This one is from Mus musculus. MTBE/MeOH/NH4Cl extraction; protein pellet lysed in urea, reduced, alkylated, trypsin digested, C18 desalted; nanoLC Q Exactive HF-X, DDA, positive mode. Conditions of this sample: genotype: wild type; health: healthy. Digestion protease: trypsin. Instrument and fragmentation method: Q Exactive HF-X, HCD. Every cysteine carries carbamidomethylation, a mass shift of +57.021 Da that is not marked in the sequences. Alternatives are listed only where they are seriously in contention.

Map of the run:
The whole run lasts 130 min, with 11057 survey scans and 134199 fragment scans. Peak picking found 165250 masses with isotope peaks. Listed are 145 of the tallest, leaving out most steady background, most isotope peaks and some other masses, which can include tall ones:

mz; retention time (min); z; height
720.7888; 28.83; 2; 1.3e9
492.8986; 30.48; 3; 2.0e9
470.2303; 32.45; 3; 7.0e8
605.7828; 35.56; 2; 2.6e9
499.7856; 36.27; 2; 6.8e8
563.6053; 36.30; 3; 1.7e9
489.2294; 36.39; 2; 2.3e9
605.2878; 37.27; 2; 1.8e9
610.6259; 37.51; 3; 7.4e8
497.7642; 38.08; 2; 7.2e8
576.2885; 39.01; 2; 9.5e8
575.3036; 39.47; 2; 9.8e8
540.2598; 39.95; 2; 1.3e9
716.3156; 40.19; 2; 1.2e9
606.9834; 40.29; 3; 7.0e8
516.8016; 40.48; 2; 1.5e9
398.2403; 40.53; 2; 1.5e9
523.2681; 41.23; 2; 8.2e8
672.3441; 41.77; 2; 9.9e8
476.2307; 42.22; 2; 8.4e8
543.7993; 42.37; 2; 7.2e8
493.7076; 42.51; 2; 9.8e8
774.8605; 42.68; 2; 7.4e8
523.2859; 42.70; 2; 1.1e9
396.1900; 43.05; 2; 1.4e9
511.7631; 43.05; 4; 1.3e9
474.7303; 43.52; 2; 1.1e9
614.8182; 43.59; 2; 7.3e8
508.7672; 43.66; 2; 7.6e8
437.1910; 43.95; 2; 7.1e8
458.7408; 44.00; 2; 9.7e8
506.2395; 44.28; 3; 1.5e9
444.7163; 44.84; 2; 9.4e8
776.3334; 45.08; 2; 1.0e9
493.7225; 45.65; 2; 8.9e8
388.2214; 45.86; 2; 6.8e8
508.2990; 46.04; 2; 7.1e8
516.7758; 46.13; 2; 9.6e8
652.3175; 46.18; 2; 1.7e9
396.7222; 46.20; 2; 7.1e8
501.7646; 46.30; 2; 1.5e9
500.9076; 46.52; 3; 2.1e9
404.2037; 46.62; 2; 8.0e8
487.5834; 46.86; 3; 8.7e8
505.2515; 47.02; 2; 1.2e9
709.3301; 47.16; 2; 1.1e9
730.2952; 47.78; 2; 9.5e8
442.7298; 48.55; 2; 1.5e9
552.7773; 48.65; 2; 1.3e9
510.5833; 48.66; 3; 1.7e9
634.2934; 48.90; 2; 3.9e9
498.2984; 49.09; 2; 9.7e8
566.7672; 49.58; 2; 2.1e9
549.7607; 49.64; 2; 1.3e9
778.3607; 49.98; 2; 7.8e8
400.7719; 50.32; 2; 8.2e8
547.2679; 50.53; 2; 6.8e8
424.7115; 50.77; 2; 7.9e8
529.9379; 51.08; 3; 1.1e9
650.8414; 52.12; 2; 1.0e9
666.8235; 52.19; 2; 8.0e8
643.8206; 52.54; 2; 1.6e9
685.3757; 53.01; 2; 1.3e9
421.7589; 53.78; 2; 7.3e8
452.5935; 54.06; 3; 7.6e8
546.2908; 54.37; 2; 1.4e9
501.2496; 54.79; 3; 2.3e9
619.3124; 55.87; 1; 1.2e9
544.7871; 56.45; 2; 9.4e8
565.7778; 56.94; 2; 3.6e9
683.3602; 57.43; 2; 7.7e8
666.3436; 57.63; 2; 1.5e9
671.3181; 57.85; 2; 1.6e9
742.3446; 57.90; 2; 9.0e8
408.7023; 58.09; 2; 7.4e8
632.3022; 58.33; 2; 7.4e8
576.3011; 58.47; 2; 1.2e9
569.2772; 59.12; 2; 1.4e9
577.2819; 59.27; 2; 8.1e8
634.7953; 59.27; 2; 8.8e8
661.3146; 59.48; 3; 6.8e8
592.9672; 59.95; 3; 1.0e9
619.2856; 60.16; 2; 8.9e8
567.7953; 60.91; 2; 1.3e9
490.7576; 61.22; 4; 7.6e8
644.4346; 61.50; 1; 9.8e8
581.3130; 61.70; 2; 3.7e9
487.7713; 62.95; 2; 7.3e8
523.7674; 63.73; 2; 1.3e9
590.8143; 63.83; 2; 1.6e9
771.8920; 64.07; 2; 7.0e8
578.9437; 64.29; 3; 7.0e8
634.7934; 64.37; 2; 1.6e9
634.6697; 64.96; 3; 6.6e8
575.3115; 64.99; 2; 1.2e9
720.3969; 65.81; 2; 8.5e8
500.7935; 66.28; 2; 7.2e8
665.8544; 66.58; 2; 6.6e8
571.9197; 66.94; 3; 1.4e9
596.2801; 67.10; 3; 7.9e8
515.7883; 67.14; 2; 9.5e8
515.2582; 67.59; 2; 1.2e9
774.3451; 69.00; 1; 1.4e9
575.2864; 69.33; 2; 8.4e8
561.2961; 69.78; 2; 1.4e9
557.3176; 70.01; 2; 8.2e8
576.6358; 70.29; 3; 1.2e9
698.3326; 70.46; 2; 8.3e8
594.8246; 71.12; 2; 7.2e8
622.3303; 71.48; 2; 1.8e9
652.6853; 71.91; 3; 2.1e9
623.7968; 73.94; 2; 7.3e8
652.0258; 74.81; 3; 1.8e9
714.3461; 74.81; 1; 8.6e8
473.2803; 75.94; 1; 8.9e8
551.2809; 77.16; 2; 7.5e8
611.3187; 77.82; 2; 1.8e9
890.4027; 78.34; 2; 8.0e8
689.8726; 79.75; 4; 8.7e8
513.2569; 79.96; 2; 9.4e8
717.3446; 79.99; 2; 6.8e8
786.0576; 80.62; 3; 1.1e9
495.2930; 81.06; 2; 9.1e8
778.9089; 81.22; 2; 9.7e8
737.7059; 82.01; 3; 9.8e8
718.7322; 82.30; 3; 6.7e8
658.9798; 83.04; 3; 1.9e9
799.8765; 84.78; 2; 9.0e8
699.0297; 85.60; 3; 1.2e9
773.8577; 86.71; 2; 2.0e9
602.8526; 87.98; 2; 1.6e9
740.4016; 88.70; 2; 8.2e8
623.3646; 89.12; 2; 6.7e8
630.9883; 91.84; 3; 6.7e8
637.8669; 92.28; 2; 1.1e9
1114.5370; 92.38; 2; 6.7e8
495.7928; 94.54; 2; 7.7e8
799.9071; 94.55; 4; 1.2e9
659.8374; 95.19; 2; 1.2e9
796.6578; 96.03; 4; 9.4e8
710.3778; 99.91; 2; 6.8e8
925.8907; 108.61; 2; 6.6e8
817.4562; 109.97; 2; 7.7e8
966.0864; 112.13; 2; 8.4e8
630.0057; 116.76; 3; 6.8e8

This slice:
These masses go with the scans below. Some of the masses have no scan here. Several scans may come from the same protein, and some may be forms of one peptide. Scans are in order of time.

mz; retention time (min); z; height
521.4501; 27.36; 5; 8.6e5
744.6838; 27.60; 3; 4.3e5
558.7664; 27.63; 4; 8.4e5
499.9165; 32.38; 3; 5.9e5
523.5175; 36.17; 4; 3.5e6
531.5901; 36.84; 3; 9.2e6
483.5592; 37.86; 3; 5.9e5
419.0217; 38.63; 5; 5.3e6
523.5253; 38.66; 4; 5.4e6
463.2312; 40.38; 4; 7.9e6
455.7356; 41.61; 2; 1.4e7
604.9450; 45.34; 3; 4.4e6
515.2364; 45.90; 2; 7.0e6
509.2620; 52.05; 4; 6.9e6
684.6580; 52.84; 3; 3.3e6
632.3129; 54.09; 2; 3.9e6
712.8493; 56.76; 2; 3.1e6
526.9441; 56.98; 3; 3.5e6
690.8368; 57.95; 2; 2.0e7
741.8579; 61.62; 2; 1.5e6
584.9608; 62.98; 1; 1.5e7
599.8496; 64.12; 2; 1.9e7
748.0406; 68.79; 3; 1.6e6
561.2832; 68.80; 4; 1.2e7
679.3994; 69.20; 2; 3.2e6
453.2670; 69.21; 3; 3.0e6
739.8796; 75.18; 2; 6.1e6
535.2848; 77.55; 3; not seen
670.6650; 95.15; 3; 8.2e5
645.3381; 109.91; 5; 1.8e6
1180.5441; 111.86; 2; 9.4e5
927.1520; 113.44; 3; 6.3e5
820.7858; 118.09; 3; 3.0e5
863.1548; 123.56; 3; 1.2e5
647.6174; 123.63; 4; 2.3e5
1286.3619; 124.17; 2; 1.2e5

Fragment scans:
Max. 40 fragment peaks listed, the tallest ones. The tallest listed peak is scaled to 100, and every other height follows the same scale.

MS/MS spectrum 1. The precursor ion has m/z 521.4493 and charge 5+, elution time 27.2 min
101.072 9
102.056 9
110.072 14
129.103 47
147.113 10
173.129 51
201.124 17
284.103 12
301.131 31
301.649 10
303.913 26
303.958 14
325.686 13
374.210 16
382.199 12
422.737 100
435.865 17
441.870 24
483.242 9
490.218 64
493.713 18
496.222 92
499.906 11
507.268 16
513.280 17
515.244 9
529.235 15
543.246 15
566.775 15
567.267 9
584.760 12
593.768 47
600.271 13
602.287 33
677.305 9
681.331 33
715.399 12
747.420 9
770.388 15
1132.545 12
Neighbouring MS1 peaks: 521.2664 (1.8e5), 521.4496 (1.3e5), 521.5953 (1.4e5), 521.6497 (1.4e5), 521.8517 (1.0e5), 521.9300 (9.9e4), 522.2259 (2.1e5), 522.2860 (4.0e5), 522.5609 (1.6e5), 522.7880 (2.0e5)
Ion assignments:
* 101.072 = Q immonium
* 102.056 = E immonium
* 129.103 = y1-H2O
* 147.113 = y1
* 382.199 = y7++
* 529.235 = b5
* 600.271 = b6
* 770.388 = b8
Proposed sequence: ADRDAAAVKPTENNEEESASKQDK (prob. 60%); alternatively another sequence or form (prob. 40%)

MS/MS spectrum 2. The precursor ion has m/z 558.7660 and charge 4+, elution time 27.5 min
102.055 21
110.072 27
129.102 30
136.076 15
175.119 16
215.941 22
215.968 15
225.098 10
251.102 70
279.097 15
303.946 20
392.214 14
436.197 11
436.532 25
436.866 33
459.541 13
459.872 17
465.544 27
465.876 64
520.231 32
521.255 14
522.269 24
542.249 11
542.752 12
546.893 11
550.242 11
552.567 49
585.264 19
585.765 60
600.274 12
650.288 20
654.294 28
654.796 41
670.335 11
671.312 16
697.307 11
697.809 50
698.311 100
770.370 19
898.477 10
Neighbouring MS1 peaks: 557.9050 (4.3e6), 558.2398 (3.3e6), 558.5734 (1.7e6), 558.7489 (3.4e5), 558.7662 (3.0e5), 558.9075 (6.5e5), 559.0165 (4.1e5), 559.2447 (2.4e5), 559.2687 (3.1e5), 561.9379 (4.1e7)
Ion assignments:
* 102.055 = E immonium
* 129.102 = y1-H2O
* 392.214 = y4
* 521.255 = y5
* 600.274 = b6
* 654.294 = b7-NH3
* 670.335 = b13++
* 671.312 = b7
* 770.370 = b8
* 898.477 = b9
Proposed sequence: ADRDAAAVKPTENNEEESASK (prob. 90%)

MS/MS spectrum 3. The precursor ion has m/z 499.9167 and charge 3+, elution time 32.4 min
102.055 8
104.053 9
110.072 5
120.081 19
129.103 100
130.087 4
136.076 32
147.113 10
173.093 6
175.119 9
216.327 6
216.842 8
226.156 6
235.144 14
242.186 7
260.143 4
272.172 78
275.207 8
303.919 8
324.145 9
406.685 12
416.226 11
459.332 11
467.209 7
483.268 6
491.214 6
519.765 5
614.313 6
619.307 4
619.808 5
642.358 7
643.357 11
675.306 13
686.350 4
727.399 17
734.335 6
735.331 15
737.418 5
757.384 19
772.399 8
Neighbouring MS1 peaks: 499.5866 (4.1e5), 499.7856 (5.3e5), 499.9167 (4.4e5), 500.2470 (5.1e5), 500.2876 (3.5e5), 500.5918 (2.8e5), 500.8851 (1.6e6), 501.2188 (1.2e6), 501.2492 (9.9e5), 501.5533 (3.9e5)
Ion assignments:
* 102.055 = E immonium
* 104.053 = M immonium
* 129.103 = y1-H2O
* 130.087 = y1-NH3
* 136.076 = Y immonium
* 147.113 = y1
* 260.143 = b2
* 275.207 = y2
* 459.332 = y4
* 519.765 = y9++
* 619.808 = y11++
* 737.418 = y6
Proposed sequence: MKAEDGEN(deam)YAIKK (prob. 70%); alternatively MKAEDGENYAIKK selected as M+1 (prob. 10%); alternatively another sequence or form (prob. 20%)

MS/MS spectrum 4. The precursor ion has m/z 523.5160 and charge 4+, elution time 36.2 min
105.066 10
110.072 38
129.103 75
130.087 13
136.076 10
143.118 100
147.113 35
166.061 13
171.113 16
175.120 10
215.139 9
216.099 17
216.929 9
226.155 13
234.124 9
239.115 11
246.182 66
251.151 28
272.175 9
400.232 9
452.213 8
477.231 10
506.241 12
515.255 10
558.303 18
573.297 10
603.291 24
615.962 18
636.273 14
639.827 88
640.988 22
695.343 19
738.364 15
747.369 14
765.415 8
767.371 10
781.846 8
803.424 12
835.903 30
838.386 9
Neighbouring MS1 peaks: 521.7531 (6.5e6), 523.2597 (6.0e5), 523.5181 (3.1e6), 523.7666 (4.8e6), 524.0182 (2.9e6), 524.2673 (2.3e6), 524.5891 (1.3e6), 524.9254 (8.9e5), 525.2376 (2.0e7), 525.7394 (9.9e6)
Ion assignments:
* 110.072 = H immonium
* 129.103 = y1-H2O
* 130.087 = y1-NH3
* 143.118 = a2
* 147.113 = y1
* 171.113 = b2
* 246.182 = y2
* 251.151 = internal IH
* 603.291 = y14+++
* 615.962 = b15+++
* 640.988 = y15+++
* 765.415 = y6
* 767.371 = y12++
* 835.903 = y13++
Proposed sequence: GIIHHVCDEHKEFKDVK (prob. 90%)

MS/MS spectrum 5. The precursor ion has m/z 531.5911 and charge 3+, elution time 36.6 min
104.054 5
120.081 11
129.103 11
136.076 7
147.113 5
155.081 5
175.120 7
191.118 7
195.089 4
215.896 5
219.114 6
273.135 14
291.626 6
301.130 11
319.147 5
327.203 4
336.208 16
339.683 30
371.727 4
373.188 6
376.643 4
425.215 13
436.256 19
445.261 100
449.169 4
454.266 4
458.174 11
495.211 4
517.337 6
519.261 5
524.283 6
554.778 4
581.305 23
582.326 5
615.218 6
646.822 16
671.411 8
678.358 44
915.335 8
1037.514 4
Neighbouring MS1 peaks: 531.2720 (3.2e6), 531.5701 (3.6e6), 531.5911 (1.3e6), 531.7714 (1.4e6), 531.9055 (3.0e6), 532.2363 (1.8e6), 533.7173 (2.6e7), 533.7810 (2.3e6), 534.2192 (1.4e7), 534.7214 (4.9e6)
Ion assignments:
* 175.120 = y1
* 273.135 = a2
* 301.130 = b2
* 519.261 = y9++
* 554.778 = y10++
* 646.822 = y12++
* 1037.514 = y9
Proposed sequence: NWPSAPDDKAQAHR (prob. 90%)
Likely also present: YHGHSMSDPGVSYR (3+), giving y3 425.215, b4 495.211, y4 524.283, y5 581.305, y6 678.358

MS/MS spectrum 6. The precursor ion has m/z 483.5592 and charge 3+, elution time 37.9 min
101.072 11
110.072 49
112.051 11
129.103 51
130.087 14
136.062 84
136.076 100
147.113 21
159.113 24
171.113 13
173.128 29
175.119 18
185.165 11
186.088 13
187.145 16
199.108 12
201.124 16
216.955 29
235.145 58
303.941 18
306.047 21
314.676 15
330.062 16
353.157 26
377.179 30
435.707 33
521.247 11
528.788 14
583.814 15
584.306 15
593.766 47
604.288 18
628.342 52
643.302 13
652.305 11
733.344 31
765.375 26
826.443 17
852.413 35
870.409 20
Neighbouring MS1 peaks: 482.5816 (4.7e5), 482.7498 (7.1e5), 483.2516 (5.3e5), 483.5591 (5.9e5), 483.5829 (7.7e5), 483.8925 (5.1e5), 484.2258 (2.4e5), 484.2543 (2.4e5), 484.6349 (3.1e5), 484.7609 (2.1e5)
Ion assignments:
* 110.072 = H immonium
* 136.076 = Y immonium
* 175.119 = y1
* 235.145 = a2
* 435.707 = y8++
* 593.766 = y11++
* 643.302 = y12++
* 733.344 = y7
* 870.409 = y8
Proposed sequence: YVANMHGDETVGR (prob. 90%)

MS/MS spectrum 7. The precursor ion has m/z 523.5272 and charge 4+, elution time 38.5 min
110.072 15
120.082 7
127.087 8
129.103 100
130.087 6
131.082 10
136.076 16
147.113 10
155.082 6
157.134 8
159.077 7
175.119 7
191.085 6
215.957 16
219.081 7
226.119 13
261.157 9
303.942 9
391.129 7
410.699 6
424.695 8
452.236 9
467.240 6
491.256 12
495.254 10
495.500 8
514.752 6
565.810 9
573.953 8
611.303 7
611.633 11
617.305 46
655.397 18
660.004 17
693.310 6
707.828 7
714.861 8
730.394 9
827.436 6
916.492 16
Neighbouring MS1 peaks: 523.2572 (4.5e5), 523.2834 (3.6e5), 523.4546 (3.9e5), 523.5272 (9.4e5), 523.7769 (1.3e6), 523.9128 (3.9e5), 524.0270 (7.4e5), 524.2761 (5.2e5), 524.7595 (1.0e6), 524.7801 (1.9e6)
Ion assignments:
* 110.072 = H immonium
* 129.103 = y1-H2O
* 130.087 = y1-NH3
* 131.082 = y2++
* 147.113 = y1
* 261.157 = y2
* 424.695 = b7++
* 495.254 = y17++++
* 495.500 = y17++++ M+1
* 565.810 = y10++
* 617.305 = y16+++
* 660.004 = y17+++
* 693.310 = b6-H2O
* 730.394 = y6
* 916.492 = y8
Proposed sequence: IKGCHDHLTLSVSRPENK (prob. 90%)

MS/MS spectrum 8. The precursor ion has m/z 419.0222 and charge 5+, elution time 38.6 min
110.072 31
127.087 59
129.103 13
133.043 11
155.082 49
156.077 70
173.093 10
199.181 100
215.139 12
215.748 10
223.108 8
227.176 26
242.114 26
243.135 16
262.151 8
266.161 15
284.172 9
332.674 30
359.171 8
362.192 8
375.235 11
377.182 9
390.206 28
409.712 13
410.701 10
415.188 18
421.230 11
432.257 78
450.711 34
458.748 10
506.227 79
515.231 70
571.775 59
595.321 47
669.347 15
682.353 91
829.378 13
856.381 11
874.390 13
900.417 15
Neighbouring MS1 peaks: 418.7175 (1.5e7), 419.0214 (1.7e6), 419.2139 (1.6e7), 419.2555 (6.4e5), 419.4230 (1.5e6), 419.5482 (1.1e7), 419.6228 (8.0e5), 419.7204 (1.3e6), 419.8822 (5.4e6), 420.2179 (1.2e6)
Ion assignments:
* 110.072 = H immonium
* 129.103 = y1-H2O
* 133.043 = C(cam) immonium
* 458.748 = y8++
Proposed sequence: IKGCHDHLTLSVSRPENK (prob. 60%); alternatively another sequence or form (prob. 40%)
Likely also present: GPSYGLSR (2+), giving b2 155.082, b3 242.114, y2 262.151, y3 375.235, y4 432.257, y5 595.321, y6 682.353

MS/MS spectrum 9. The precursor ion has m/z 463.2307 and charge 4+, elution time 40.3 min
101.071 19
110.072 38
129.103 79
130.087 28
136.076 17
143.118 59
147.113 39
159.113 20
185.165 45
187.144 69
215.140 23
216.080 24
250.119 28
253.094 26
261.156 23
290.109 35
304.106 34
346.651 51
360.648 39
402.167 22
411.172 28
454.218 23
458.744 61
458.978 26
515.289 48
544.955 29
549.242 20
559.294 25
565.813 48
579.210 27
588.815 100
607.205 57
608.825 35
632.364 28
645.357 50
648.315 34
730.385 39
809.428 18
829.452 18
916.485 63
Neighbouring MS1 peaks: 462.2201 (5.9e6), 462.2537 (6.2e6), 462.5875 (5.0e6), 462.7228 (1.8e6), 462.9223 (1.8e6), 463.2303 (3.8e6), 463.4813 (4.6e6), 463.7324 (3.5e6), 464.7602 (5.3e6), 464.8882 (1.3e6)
Relative to scan 7, the neutral mass is about 241.19 Da lighter. Shared peaks include that scan's y1, y2, y6, y8 and y10++. Moved by the same mass, divided by the ion's charge: that scan's b7++ to 304.106 (b5++ here).
Ion assignments:
* 110.072 = H immonium
* 129.103 = y1-H2O
* 130.087 = y1-NH3
* 147.113 = y1
* 187.144 = internal LT-CO
* 215.140 = internal LT
* 253.094 = internal HD
* 261.156 = y2
* 304.106 = b5++
* 360.648 = b6++
* 402.167 = b7-H2O++
* 411.172 = b7++
* 458.744 = y8++
* 458.978 = p-NH3++++
* 515.289 = y9++
* 544.955 = y14+++
* 565.813 = y10++
* 579.210 = a5
* 607.205 = b5
* 730.385 = y6
* 829.452 = y7
* 916.485 = y8
Proposed sequence: GCHDHLTLSVSRPENK (prob. 99%)

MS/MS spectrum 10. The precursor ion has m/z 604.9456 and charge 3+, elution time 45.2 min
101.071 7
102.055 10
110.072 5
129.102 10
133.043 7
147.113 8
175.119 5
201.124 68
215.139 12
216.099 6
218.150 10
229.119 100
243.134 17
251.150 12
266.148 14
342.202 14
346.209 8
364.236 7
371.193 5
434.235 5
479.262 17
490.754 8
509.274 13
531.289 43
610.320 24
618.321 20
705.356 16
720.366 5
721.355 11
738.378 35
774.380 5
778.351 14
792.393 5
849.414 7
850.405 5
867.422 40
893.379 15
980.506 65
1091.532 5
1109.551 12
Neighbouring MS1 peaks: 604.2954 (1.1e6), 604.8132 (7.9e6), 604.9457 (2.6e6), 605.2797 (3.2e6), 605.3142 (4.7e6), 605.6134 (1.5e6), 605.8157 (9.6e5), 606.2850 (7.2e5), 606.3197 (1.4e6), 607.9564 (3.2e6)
Ion assignments:
* 101.071 = Q immonium
* 102.055 = E immonium
* 110.072 = H immonium
* 133.043 = C(cam) immonium
* 175.119 = y1
* 251.150 = b2
* 266.148 = y5++
* 364.236 = b3
* 434.235 = y4
* 479.262 = b4
* 531.289 = y5
* 618.321 = y6
* 705.356 = b6
* 774.380 = b7-H2O
* 778.351 = y7
* 792.393 = b7
* 893.379 = y8
Proposed sequence: IHIDPESQDCSPATSR (prob. 99%)
Likely also present: VELEQTYQAK (2+), giving y1 147.113, y2 218.150, b2 229.119, b3 342.202, y3 346.209, y4 509.274, y5 610.320, y6 738.378, y7 867.422, y8 980.506, y9 1109.551

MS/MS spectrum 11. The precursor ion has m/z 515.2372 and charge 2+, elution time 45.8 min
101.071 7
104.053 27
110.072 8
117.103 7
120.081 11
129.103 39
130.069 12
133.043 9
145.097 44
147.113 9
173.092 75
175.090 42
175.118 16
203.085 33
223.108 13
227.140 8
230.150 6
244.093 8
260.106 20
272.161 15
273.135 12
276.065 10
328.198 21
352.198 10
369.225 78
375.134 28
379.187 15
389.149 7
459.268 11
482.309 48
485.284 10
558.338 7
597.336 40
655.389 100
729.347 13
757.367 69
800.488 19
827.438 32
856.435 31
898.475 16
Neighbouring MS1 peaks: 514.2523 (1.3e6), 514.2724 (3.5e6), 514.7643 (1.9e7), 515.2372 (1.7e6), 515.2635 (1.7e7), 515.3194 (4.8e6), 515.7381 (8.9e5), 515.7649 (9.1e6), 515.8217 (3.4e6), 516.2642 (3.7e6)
Ion assignments:
* 129.103 = y1-H2O
* 147.113 = y1
* 273.135 = y5++
* 729.347 = y7
Proposed sequence: NWPSAPDDK (prob. 90%)
Likely also present: TAVCDIPPR (2+), giving b2 173.092, y1 175.118, b3 272.161, y3 369.225, y4 482.309, y5 597.336, y6 757.367, y7 856.435

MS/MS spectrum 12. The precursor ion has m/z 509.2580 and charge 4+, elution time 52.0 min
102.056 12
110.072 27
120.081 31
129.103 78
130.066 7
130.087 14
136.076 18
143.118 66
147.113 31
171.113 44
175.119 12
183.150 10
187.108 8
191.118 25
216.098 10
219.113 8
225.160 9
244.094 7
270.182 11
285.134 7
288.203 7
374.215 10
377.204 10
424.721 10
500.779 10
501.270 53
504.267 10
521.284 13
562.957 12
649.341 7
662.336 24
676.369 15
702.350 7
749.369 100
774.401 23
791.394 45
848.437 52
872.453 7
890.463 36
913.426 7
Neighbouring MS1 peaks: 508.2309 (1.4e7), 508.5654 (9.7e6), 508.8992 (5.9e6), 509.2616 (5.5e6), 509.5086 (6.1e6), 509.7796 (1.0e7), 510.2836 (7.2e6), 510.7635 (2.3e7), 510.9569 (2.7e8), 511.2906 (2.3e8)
Ion assignments:
* 102.056 = E immonium
* 110.072 = H immonium
* 120.081 = F immonium
* 175.119 = y1
* 191.118 = a2
* 219.113 = b2
* 374.215 = y3
* 521.284 = y4
* 562.957 = y14+++
* 649.341 = y5
Proposed sequence: AFEHALSHIQHNQFQAR (prob. 90%)
Likely also present: KVDWLTEK (2+), giving y1 147.113, y3 377.204, y5 676.369, y6 791.394, b7 872.453, y7 890.463

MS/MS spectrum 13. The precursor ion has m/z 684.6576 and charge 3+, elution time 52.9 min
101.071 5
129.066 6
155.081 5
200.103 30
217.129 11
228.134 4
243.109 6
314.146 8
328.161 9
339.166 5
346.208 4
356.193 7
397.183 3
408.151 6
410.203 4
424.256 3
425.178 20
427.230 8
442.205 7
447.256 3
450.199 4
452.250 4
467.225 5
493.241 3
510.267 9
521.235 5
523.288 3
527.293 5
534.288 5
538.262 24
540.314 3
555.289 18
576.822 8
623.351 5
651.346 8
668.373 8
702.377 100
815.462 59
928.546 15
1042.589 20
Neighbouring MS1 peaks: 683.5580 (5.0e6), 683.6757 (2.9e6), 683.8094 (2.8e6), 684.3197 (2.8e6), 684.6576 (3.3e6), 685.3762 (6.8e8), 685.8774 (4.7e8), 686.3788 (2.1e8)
Ion assignments:
* 101.071 = a2
* 129.066 = b2
* 200.103 = b3
* 228.134 = internal GGL
* 243.109 = internal QGG
* 314.146 = internal AQGG
* 328.161 = b4
* 356.193 = internal QGGL
* 425.178 = b6-NH3
* 442.205 = b6
* 527.293 = a7
* 538.262 = b7-NH3
* 555.289 = b7
Proposed sequence: GAAQGGLDTSN(deam)AALTGTMDTAK (prob. 40%); alternatively another sequence or form (prob. 60%)

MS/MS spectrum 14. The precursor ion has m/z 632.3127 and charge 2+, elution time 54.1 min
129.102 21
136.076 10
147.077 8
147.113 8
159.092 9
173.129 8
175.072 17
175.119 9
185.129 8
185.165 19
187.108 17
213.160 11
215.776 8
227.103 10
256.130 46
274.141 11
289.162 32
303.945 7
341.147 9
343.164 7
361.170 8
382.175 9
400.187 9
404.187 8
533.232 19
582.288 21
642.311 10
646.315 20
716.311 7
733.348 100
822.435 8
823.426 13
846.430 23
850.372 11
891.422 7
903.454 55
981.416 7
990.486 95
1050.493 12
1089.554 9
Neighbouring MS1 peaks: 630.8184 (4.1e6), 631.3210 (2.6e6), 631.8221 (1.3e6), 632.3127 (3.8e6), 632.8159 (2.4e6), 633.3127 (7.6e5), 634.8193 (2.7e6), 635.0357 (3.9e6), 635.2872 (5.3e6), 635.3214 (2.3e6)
Ion assignments:
* 147.077 = a2
* 175.072 = b2
* 175.119 = y1
* 187.108 = internal SV
* 256.130 = b3-H2O
* 274.141 = b3
* 289.162 = y2
* 343.164 = b4-H2O
* 361.170 = b4
* 400.187 = b5-H2O
* 404.187 = y3
* 533.232 = y4
* 646.315 = y5
* 733.348 = y6
* 846.430 = y7
* 903.454 = y8
* 990.486 = y9
* 1089.554 = y10
Proposed sequence: SSVSGISLEDNR (prob. 99%)

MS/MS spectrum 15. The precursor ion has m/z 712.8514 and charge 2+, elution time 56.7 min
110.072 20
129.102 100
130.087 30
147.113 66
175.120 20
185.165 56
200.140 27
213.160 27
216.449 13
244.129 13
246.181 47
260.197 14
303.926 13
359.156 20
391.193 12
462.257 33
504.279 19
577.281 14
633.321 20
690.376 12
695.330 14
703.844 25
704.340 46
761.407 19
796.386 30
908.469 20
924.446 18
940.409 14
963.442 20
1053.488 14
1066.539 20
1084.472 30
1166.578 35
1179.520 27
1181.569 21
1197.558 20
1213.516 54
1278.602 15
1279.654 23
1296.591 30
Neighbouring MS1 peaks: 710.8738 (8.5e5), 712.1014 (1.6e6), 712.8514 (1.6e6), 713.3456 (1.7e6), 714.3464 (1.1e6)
Ion assignments:
* 129.102 = y1-H2O
* 130.087 = y1-NH3
* 147.113 = y1
* 244.129 = b2
* 246.181 = y2
* 359.156 = b3
* 462.257 = y4
* 577.281 = y5
* 690.376 = y6
* 703.844 = p-H2O++
* 704.340 = p-NH3++
* 761.407 = y7
* 908.469 = y8
* 963.442 = b9
* 1066.539 = y10
* 1179.520 = b11
* 1181.569 = y11
* 1278.602 = b12
* 1296.591 = y12
Proposed sequence: KDDGTFALDSEVK (prob. 99%)
Likely also present: LVECQYELTDR (2+), giving y1 175.120, b2 213.160, y3 391.193, y4 504.279, y5 633.321, y6 796.386, y7 924.446, y8 1084.472, y9 1213.516

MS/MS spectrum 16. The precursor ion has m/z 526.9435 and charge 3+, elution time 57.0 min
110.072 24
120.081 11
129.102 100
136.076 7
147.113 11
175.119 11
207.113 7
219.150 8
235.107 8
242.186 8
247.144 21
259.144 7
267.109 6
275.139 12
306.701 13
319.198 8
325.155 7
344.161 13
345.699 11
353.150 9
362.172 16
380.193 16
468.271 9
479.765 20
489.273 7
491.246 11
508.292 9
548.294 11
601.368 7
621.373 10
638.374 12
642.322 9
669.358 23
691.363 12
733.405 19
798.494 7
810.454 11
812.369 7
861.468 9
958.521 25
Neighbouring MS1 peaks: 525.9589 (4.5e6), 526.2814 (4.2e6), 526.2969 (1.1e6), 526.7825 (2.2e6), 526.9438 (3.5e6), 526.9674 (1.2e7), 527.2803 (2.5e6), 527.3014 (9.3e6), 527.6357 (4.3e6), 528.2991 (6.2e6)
Ion assignments:
* 110.072 = H immonium
* 136.076 = Y immonium
* 175.119 = y1
* 468.271 = y4
* 638.374 = y6
Proposed sequence: NQDHYAVLGLGHVR (prob. 60%); alternatively another sequence or form (prob. 40%)
Likely also present: IKIEHPGLSIGDTAK (3+), giving y1 147.113, b2 242.186, y3 319.198, y5 491.246, b5 621.373, y7 691.363, y9 861.468, y10 958.521

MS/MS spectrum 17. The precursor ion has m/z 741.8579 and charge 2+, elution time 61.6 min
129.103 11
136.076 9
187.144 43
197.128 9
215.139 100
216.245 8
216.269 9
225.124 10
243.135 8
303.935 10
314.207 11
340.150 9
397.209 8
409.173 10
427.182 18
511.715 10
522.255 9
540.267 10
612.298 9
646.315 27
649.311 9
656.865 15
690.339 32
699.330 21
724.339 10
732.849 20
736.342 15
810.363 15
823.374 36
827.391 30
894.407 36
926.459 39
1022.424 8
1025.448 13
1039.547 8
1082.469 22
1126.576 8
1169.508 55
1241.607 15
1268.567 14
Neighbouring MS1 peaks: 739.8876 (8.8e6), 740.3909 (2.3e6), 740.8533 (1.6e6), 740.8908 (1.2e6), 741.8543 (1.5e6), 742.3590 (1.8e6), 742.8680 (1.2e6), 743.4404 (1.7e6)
Ion assignments:
* 187.144 = a2
* 197.128 = b2-H2O
* 215.139 = b2
* 314.207 = b3
* 649.311 = y6
* 732.849 = p-H2O++
* 736.342 = y7
* 823.374 = y8
* 894.407 = y9
* 1025.448 = y10
* 1082.469 = y11
* 1169.508 = y12
* 1268.567 = y13
Proposed sequence: TLVSGMASSACAATR (prob. 99%)
Likely also present: ELDSLVQSSQYSK (2+), giving b2 243.135, y3 397.209, y5 612.298, y6 699.330, y7 827.391, y8 926.459, y9 1039.547, y10 1126.576, y11 1241.607

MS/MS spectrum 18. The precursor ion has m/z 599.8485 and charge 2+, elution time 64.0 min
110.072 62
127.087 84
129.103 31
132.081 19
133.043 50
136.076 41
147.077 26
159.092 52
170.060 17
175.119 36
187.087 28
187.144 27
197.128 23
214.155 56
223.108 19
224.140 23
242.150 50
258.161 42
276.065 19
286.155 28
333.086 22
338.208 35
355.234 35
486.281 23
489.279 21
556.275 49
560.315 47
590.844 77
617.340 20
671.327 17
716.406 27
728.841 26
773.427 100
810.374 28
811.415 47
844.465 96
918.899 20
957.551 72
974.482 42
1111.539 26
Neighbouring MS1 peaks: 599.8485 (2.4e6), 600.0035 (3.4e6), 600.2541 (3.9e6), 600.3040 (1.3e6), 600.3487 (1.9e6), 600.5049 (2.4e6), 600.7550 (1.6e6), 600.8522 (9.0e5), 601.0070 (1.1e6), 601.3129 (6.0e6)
Ion assignments:
* 175.119 = y1
* 214.155 = a2
* 224.140 = b2-H2O
* 242.150 = b2
* 338.208 = b3-NH3
* 355.234 = b3
* 489.279 = y5
* 560.315 = y6
* 590.844 = p-H2O++
* 716.406 = y8
* 773.427 = y9
* 844.465 = y10
* 957.551 = y11
Proposed sequence: QLLAGGVAGAVSR (prob. 99%)
Likely also present: VWCDGCYDMVHYGHSNQLR (4+), giving b2 286.155, y5 617.340, y7 811.415, y8 974.482, y9 1111.539

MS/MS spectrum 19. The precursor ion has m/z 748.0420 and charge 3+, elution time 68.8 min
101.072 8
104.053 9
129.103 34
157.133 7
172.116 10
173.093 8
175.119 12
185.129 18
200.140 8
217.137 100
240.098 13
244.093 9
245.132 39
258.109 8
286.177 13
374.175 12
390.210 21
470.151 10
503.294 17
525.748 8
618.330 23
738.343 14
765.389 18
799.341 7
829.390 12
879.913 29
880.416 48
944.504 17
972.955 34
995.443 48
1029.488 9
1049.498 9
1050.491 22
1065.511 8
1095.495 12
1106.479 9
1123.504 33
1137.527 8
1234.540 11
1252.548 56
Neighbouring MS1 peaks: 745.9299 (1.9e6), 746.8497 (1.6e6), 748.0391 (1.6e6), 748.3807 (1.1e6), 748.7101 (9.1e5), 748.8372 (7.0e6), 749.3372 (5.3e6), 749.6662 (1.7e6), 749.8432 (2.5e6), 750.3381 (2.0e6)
Ion assignments:
* 157.133 = a2
* 175.119 = y1
* 185.129 = b2
* 829.390 = y14++
* 879.913 = y15++
* 972.955 = y16++
* 1029.488 = y17++
Proposed sequence: IAIWTTECENRDAVTHIGR (prob. 90%)
Likely also present: MIEQDDFDINTR (2+), giving b2 245.132, b3 374.175, y3 390.210, y4 503.294, y6 765.389, y7 880.416, y8 995.443, y9 1123.504, y10 1252.548

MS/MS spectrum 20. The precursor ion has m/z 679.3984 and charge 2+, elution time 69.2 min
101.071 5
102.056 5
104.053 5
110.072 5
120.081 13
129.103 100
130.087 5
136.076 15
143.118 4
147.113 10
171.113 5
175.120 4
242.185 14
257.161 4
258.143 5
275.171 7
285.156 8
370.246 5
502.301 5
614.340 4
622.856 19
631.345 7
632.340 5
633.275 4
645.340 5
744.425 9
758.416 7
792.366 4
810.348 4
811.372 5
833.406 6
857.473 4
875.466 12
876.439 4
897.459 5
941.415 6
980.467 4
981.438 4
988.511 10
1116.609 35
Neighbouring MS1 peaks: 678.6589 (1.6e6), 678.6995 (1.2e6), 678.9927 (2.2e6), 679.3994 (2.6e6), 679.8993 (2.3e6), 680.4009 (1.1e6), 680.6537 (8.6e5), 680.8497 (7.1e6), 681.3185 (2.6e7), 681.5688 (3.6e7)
Ion assignments:
* 101.071 = Q immonium
* 102.056 = E immonium
* 104.053 = M immonium
* 129.103 = y1-H2O
* 130.087 = y1-NH3
* 147.113 = y1
* 242.185 = b2
* 257.161 = y2-H2O
* 258.143 = y2-NH3
* 275.171 = y2
* 370.246 = b4
* 502.301 = y4
* 614.340 = y11-NH3++
* 622.856 = y11++
* 631.345 = y5
* 744.425 = y6
* 875.466 = y7
* 1116.609 = y10
Proposed sequence: LKGALMLENLQK (prob. 99%)

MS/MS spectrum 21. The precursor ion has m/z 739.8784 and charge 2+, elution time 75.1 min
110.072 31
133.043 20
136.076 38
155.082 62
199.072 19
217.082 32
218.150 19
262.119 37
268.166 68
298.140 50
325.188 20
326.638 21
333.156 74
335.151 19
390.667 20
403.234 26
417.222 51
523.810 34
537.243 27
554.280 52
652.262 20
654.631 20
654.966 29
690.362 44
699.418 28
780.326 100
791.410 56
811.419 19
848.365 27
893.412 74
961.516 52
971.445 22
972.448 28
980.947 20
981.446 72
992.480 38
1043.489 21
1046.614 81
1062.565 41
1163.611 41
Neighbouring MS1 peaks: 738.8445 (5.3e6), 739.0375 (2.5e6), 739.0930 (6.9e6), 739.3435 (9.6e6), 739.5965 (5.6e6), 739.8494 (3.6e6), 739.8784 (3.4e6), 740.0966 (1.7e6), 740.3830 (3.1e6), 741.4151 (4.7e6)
Ion assignments:
* 199.072 = b2-H2O
* 217.082 = b2
* 218.150 = y2
* 298.140 = b3-H2O
* 690.362 = y7
* 791.410 = y8
* 961.516 = y10
* 1062.565 = y11
* 1163.611 = y12
Proposed sequence: DTVTTGLTGAMNVAK (prob. 99%)

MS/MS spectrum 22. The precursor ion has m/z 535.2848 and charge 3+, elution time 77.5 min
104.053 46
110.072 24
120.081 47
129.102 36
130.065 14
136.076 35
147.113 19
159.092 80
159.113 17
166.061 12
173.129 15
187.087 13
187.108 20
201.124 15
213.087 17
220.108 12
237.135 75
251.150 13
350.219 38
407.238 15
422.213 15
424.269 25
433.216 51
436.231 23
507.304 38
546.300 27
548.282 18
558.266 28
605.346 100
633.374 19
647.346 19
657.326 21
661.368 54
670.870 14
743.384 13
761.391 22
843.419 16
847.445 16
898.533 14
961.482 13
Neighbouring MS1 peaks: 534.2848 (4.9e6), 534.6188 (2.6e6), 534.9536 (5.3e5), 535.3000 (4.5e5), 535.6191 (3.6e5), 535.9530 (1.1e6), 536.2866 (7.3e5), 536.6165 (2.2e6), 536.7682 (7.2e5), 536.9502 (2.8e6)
Ion assignments: -
Proposed sequence: no reliable match

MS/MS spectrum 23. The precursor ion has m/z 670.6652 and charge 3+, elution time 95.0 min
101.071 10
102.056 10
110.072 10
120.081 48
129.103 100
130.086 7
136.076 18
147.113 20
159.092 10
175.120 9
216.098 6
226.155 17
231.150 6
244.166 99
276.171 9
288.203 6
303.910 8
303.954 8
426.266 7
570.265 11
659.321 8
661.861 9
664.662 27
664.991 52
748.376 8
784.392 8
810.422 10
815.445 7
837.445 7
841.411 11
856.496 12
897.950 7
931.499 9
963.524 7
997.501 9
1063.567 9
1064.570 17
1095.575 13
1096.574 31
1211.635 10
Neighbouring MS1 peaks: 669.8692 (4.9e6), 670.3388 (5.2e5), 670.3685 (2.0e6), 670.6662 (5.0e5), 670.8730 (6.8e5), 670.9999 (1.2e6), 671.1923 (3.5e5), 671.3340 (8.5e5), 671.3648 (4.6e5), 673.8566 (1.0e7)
Ion assignments:
* 101.071 = a1
* 102.056 = E immonium
* 120.081 = F immonium
* 129.103 = y1-H2O
* 130.086 = y1-NH3
* 147.113 = y1
* 159.092 = W immonium
* 216.098 = b2
* 570.265 = y8++
* 664.662 = p-H2O+++
* 664.991 = p-NH3+++
* 748.376 = y11++
* 841.411 = y13++
* 897.950 = y14++
Proposed sequence: QSIDALKDWFRDEMQK (prob. 90%)

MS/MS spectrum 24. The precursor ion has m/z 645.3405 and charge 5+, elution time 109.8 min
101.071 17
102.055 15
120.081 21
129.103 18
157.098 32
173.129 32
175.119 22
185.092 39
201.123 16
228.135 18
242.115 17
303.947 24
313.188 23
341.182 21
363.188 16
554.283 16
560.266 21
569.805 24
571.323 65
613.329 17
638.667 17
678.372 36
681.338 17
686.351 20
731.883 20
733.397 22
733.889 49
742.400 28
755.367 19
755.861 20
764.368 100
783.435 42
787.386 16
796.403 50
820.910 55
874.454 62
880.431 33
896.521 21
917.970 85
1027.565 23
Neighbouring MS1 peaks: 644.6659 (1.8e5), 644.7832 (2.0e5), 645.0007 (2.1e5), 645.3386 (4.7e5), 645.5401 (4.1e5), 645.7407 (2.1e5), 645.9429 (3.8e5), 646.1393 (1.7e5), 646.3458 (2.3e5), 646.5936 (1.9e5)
Ion assignments:
* 101.071 = Q immonium
* 102.055 = E immonium
* 129.103 = y1-H2O
* 157.098 = internal PS-CO
* 173.129 = a2
* 185.092 = internal PS
* 201.123 = b2
* 228.135 = internal VQ
* 363.188 = y3
* 569.805 = y10-NH3++
* 613.329 = y5
* 678.372 = y12++
* 733.397 = y13-H2O++
* 733.889 = y13-NH3++
* 742.400 = y13++
* 755.367 = b14-H2O++
* 755.861 = b14-NH3++
* 764.368 = b14++
* 783.435 = y7
* 820.910 = b15++
* 896.521 = y8
* 1027.565 = y9
Proposed sequence: SLDKNNDGKIEPSEIVQSLQMLGLHISEK (prob. 90%)

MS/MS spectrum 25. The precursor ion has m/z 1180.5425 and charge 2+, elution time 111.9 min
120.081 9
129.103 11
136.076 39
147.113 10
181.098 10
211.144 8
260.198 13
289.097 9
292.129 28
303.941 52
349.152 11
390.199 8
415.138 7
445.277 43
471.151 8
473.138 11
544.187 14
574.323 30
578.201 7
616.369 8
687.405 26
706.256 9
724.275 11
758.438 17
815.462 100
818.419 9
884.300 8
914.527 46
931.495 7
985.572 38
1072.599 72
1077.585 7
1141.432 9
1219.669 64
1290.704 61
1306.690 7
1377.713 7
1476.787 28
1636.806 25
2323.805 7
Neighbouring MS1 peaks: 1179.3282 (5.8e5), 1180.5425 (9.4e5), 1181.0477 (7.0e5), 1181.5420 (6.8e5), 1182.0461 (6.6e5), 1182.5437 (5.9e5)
Ion assignments:
* 120.081 = F immonium
* 129.103 = y1-H2O
* 136.076 = Y immonium
* 147.113 = y1
* 260.198 = y2
* 289.097 = internal CGA
* 292.129 = b2
* 349.152 = b3
* 445.277 = y4
* 574.323 = y5
* 578.201 = b5-H2O
* 687.405 = y6
* 706.256 = b7-H2O
* 724.275 = b7
* 758.438 = y7
* 815.462 = y8
* 884.300 = b8
* 914.527 = y9
* 985.572 = y10
* 1072.599 = y11
* 1141.432 = b10
* 1219.669 = y12
* 1290.704 = y13
* 1476.787 = y14
* 1636.806 = y15
Proposed sequence: YQGSCGACWAFSAVGALEGQLK (prob. 99%)

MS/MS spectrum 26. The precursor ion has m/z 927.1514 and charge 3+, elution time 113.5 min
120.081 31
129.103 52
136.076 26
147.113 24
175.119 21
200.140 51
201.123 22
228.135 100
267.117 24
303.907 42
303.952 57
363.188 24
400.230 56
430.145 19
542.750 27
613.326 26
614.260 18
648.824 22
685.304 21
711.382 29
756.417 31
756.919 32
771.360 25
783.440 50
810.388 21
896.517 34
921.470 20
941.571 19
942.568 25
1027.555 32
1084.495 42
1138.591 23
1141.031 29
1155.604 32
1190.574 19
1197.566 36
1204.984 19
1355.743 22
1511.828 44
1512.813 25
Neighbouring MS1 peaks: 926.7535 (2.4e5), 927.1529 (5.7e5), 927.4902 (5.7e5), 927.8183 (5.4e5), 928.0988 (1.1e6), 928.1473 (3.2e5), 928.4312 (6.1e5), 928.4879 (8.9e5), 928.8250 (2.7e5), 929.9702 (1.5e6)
Relative to scan 24, the neutral mass is about 443.23 Da lighter. The peaks in common include scan 24's y3, y5, y7, y8 and y9. Shifted by that mass, divided by the ion's charge: scan 24's b14++ to 542.750 (b10++ here).
Ion assignments:
* 129.103 = y1-H2O
* 147.113 = y1
* 363.188 = y3
* 542.750 = b10++
* 613.326 = y5
* 648.824 = b12++
* 771.360 = b7
* 783.440 = y7
* 896.517 = y8
* 921.470 = p-NH3+++
* 1027.555 = y9
* 1084.495 = b10
* 1138.591 = y10-NH3
* 1155.604 = y10
* 1197.566 = b11
* 1355.743 = y12
Proposed sequence: NNDGKIEPSEIVQSLQMLGLHISEK (prob. 99%)

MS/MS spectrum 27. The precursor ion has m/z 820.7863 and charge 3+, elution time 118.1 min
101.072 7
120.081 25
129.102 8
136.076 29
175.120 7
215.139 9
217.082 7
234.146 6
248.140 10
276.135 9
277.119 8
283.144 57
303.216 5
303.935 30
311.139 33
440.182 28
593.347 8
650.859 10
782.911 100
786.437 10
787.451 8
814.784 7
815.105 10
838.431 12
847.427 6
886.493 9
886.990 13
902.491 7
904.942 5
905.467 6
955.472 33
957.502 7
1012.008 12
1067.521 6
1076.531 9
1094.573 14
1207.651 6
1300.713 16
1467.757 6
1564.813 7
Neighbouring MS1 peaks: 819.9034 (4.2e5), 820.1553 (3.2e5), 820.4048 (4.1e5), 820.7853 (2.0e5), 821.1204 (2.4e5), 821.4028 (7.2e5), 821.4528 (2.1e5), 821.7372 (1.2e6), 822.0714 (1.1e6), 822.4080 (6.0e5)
Ion assignments:
* 101.072 = a1
* 120.081 = F immonium
* 175.120 = y1
* 248.140 = a2
* 276.135 = b2
* 303.216 = y2
* 593.347 = y10++
* 650.859 = y11++
* 786.437 = y14++
* 814.784 = p-H2O+++
* 815.105 = p-NH3+++
* 886.493 = y16++
* 886.990 = y16++ M+1
* 902.491 = y7
* 1300.713 = y11
Proposed sequence: QFINSVSIGTIN(deam)GLLDELLEKR (prob. 90%)

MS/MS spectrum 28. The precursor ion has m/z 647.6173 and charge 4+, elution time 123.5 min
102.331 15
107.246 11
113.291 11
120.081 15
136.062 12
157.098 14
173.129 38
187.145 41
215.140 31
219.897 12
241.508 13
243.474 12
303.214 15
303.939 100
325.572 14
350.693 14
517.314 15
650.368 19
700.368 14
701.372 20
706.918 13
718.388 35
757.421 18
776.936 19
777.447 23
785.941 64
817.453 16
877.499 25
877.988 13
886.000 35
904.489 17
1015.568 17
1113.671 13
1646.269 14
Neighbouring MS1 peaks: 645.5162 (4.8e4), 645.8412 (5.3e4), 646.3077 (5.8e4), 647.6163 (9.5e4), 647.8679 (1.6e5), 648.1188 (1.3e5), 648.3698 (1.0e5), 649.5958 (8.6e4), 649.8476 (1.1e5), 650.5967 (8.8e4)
Ion assignments:
* 120.081 = F immonium
* 187.145 = internal TI-CO
* 215.140 = internal TI
* 303.214 = y2
* 350.693 = b6-H2O++
* 517.314 = b4
* 650.368 = y11++
* 700.368 = b6-H2O
* 706.918 = y12++
* 718.388 = b6
* 757.421 = y13++
* 776.936 = y14-H2O++
* 785.941 = y14++
* 817.453 = b7
* 877.499 = y16-NH3++
* 886.000 = y16++
* 904.489 = b8
* 1015.568 = y8
Proposed sequence: KQFINSVSIGTINGLLDELLEKR (prob. 90%)

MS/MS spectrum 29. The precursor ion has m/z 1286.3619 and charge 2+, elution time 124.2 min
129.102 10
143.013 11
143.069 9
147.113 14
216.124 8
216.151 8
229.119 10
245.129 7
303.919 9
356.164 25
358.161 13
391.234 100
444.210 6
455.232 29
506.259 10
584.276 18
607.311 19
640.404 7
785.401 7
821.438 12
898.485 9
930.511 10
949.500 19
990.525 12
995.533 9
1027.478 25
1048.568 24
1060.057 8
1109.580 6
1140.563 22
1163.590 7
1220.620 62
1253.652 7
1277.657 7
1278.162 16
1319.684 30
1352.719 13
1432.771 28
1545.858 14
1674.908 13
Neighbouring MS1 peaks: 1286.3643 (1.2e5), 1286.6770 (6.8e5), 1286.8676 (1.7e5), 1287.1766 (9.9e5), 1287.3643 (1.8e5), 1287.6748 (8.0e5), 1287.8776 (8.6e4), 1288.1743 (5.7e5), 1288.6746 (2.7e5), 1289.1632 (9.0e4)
Ion assignments: -
Proposed sequence: none found

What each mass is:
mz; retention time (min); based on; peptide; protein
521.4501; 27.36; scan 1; ADRDAAAVKPTENNEEESASKQDK (uncertain); Eif5b, if the peptide is right
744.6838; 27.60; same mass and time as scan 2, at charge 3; ADRDAAAVKPTENNEEESASK; Eif5b
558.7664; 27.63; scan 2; ADRDAAAVKPTENNEEESASK; Eif5b
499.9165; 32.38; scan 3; MKAEDGEN(deam)YAIKK (uncertain); Tbca, if the peptide is right
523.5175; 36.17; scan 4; GIIHHVCDEHKEFKDVK; Deptor
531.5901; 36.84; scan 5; NWPSAPDDKAQAHR; Pdlim4
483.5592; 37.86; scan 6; YVANMHGDETVGR; Cpm
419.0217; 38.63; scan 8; IKGCHDHLTLSVSRPENK (uncertain); Pdlim4, if the peptide is right
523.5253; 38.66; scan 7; IKGCHDHLTLSVSRPENK; Pdlim4
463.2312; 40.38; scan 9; GCHDHLTLSVSRPENK; Pdlim4
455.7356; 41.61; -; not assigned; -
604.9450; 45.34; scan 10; IHIDPESQDCSPATSR; Pdlim4
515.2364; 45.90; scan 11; NWPSAPDDK; Pdlim4
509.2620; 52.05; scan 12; AFEHALSHIQHNQFQAR; Plin4
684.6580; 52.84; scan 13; GAAQGGLDTSN(deam)AALTGTMDTAK (only a guess); Plin4, if the peptide is right
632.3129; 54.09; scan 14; SSVSGISLEDNR; Pdlim4
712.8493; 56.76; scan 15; KDDGTFALDSEVK; Deptor
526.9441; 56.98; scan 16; NQDHYAVLGLGHVR (uncertain); Dnajc2, if the peptide is right
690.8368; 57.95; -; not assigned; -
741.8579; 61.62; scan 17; TLVSGMASSACAATR; Plin4
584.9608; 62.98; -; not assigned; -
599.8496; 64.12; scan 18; QLLAGGVAGAVSR; Slc25a24
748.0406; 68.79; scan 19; IAIWTTECENRDAVTHIGR; Eif4e
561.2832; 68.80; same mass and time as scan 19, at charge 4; IAIWTTECENRDAVTHIGR; Eif4e
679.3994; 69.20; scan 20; LKGALMLENLQK; Acin1
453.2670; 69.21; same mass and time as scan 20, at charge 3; LKGALMLENLQK; Acin1
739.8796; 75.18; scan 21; DTVTTGLTGAMNVAK; Plin4
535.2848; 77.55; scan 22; not assigned; -
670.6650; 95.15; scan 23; QSIDALKDWFRDEMQK; Eif5b
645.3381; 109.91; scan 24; SLDKNNDGKIEPSEIVQSLQMLGLHISEK; Slc25a24
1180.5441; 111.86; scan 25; YQGSCGACWAFSAVGALEGQLK; Ctss
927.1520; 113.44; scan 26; NNDGKIEPSEIVQSLQMLGLHISEK; Slc25a24
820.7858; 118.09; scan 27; QFINSVSIGTIN(deam)GLLDELLEKR; Casp1
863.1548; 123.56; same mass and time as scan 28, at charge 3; KQFINSVSIGTINGLLDELLEKR; Casp1
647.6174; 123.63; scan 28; KQFINSVSIGTINGLLDELLEKR; Casp1
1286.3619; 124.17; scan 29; not assigned; -

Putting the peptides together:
- Scans 2 and 23: 2 peptides of Eukaryotic translation initiation factor 5B (Eif5b, Q05D44). These scans cover residues 74-94 and 1185-1200 of its 1216 residues. Scan 1 may belong here too.
- Scans 4 and 15: 2 peptides of DEP domain-containing mTOR-interacting protein (Deptor, Q570Y9). These scans cover residues 96-112 and 119-131 of its 409 residues.
- Scans 5, 7, 9, 10, 11 and 14: 6 peptides of PDZ and LIM domain protein 4 (Pdlim4, P70271). These scans cover residues 69-116 and 118-129 of its 330 residues. Scan 8 may belong here too.
- Scans 12, 17 and 21: 3 peptides of Perilipin-4 (Plin4, O88492). These scans cover residues 264-278, 1155-1169 and 1239-1255 of its 1403 residues. Scan 13 may belong here too.
- Scans 18, 24 and 26: 3 peptides of Mitochondrial adenyl nucleotide antiporter SLC25A24 (Slc25a24, Q8BMD8). These scans cover residues 97-125 and 197-209 of its 475 residues.
- Scans 27 and 28: 2 peptides of Caspase-1 (Casp1, P29452). These scans cover residues 11-33 of its 402 residues.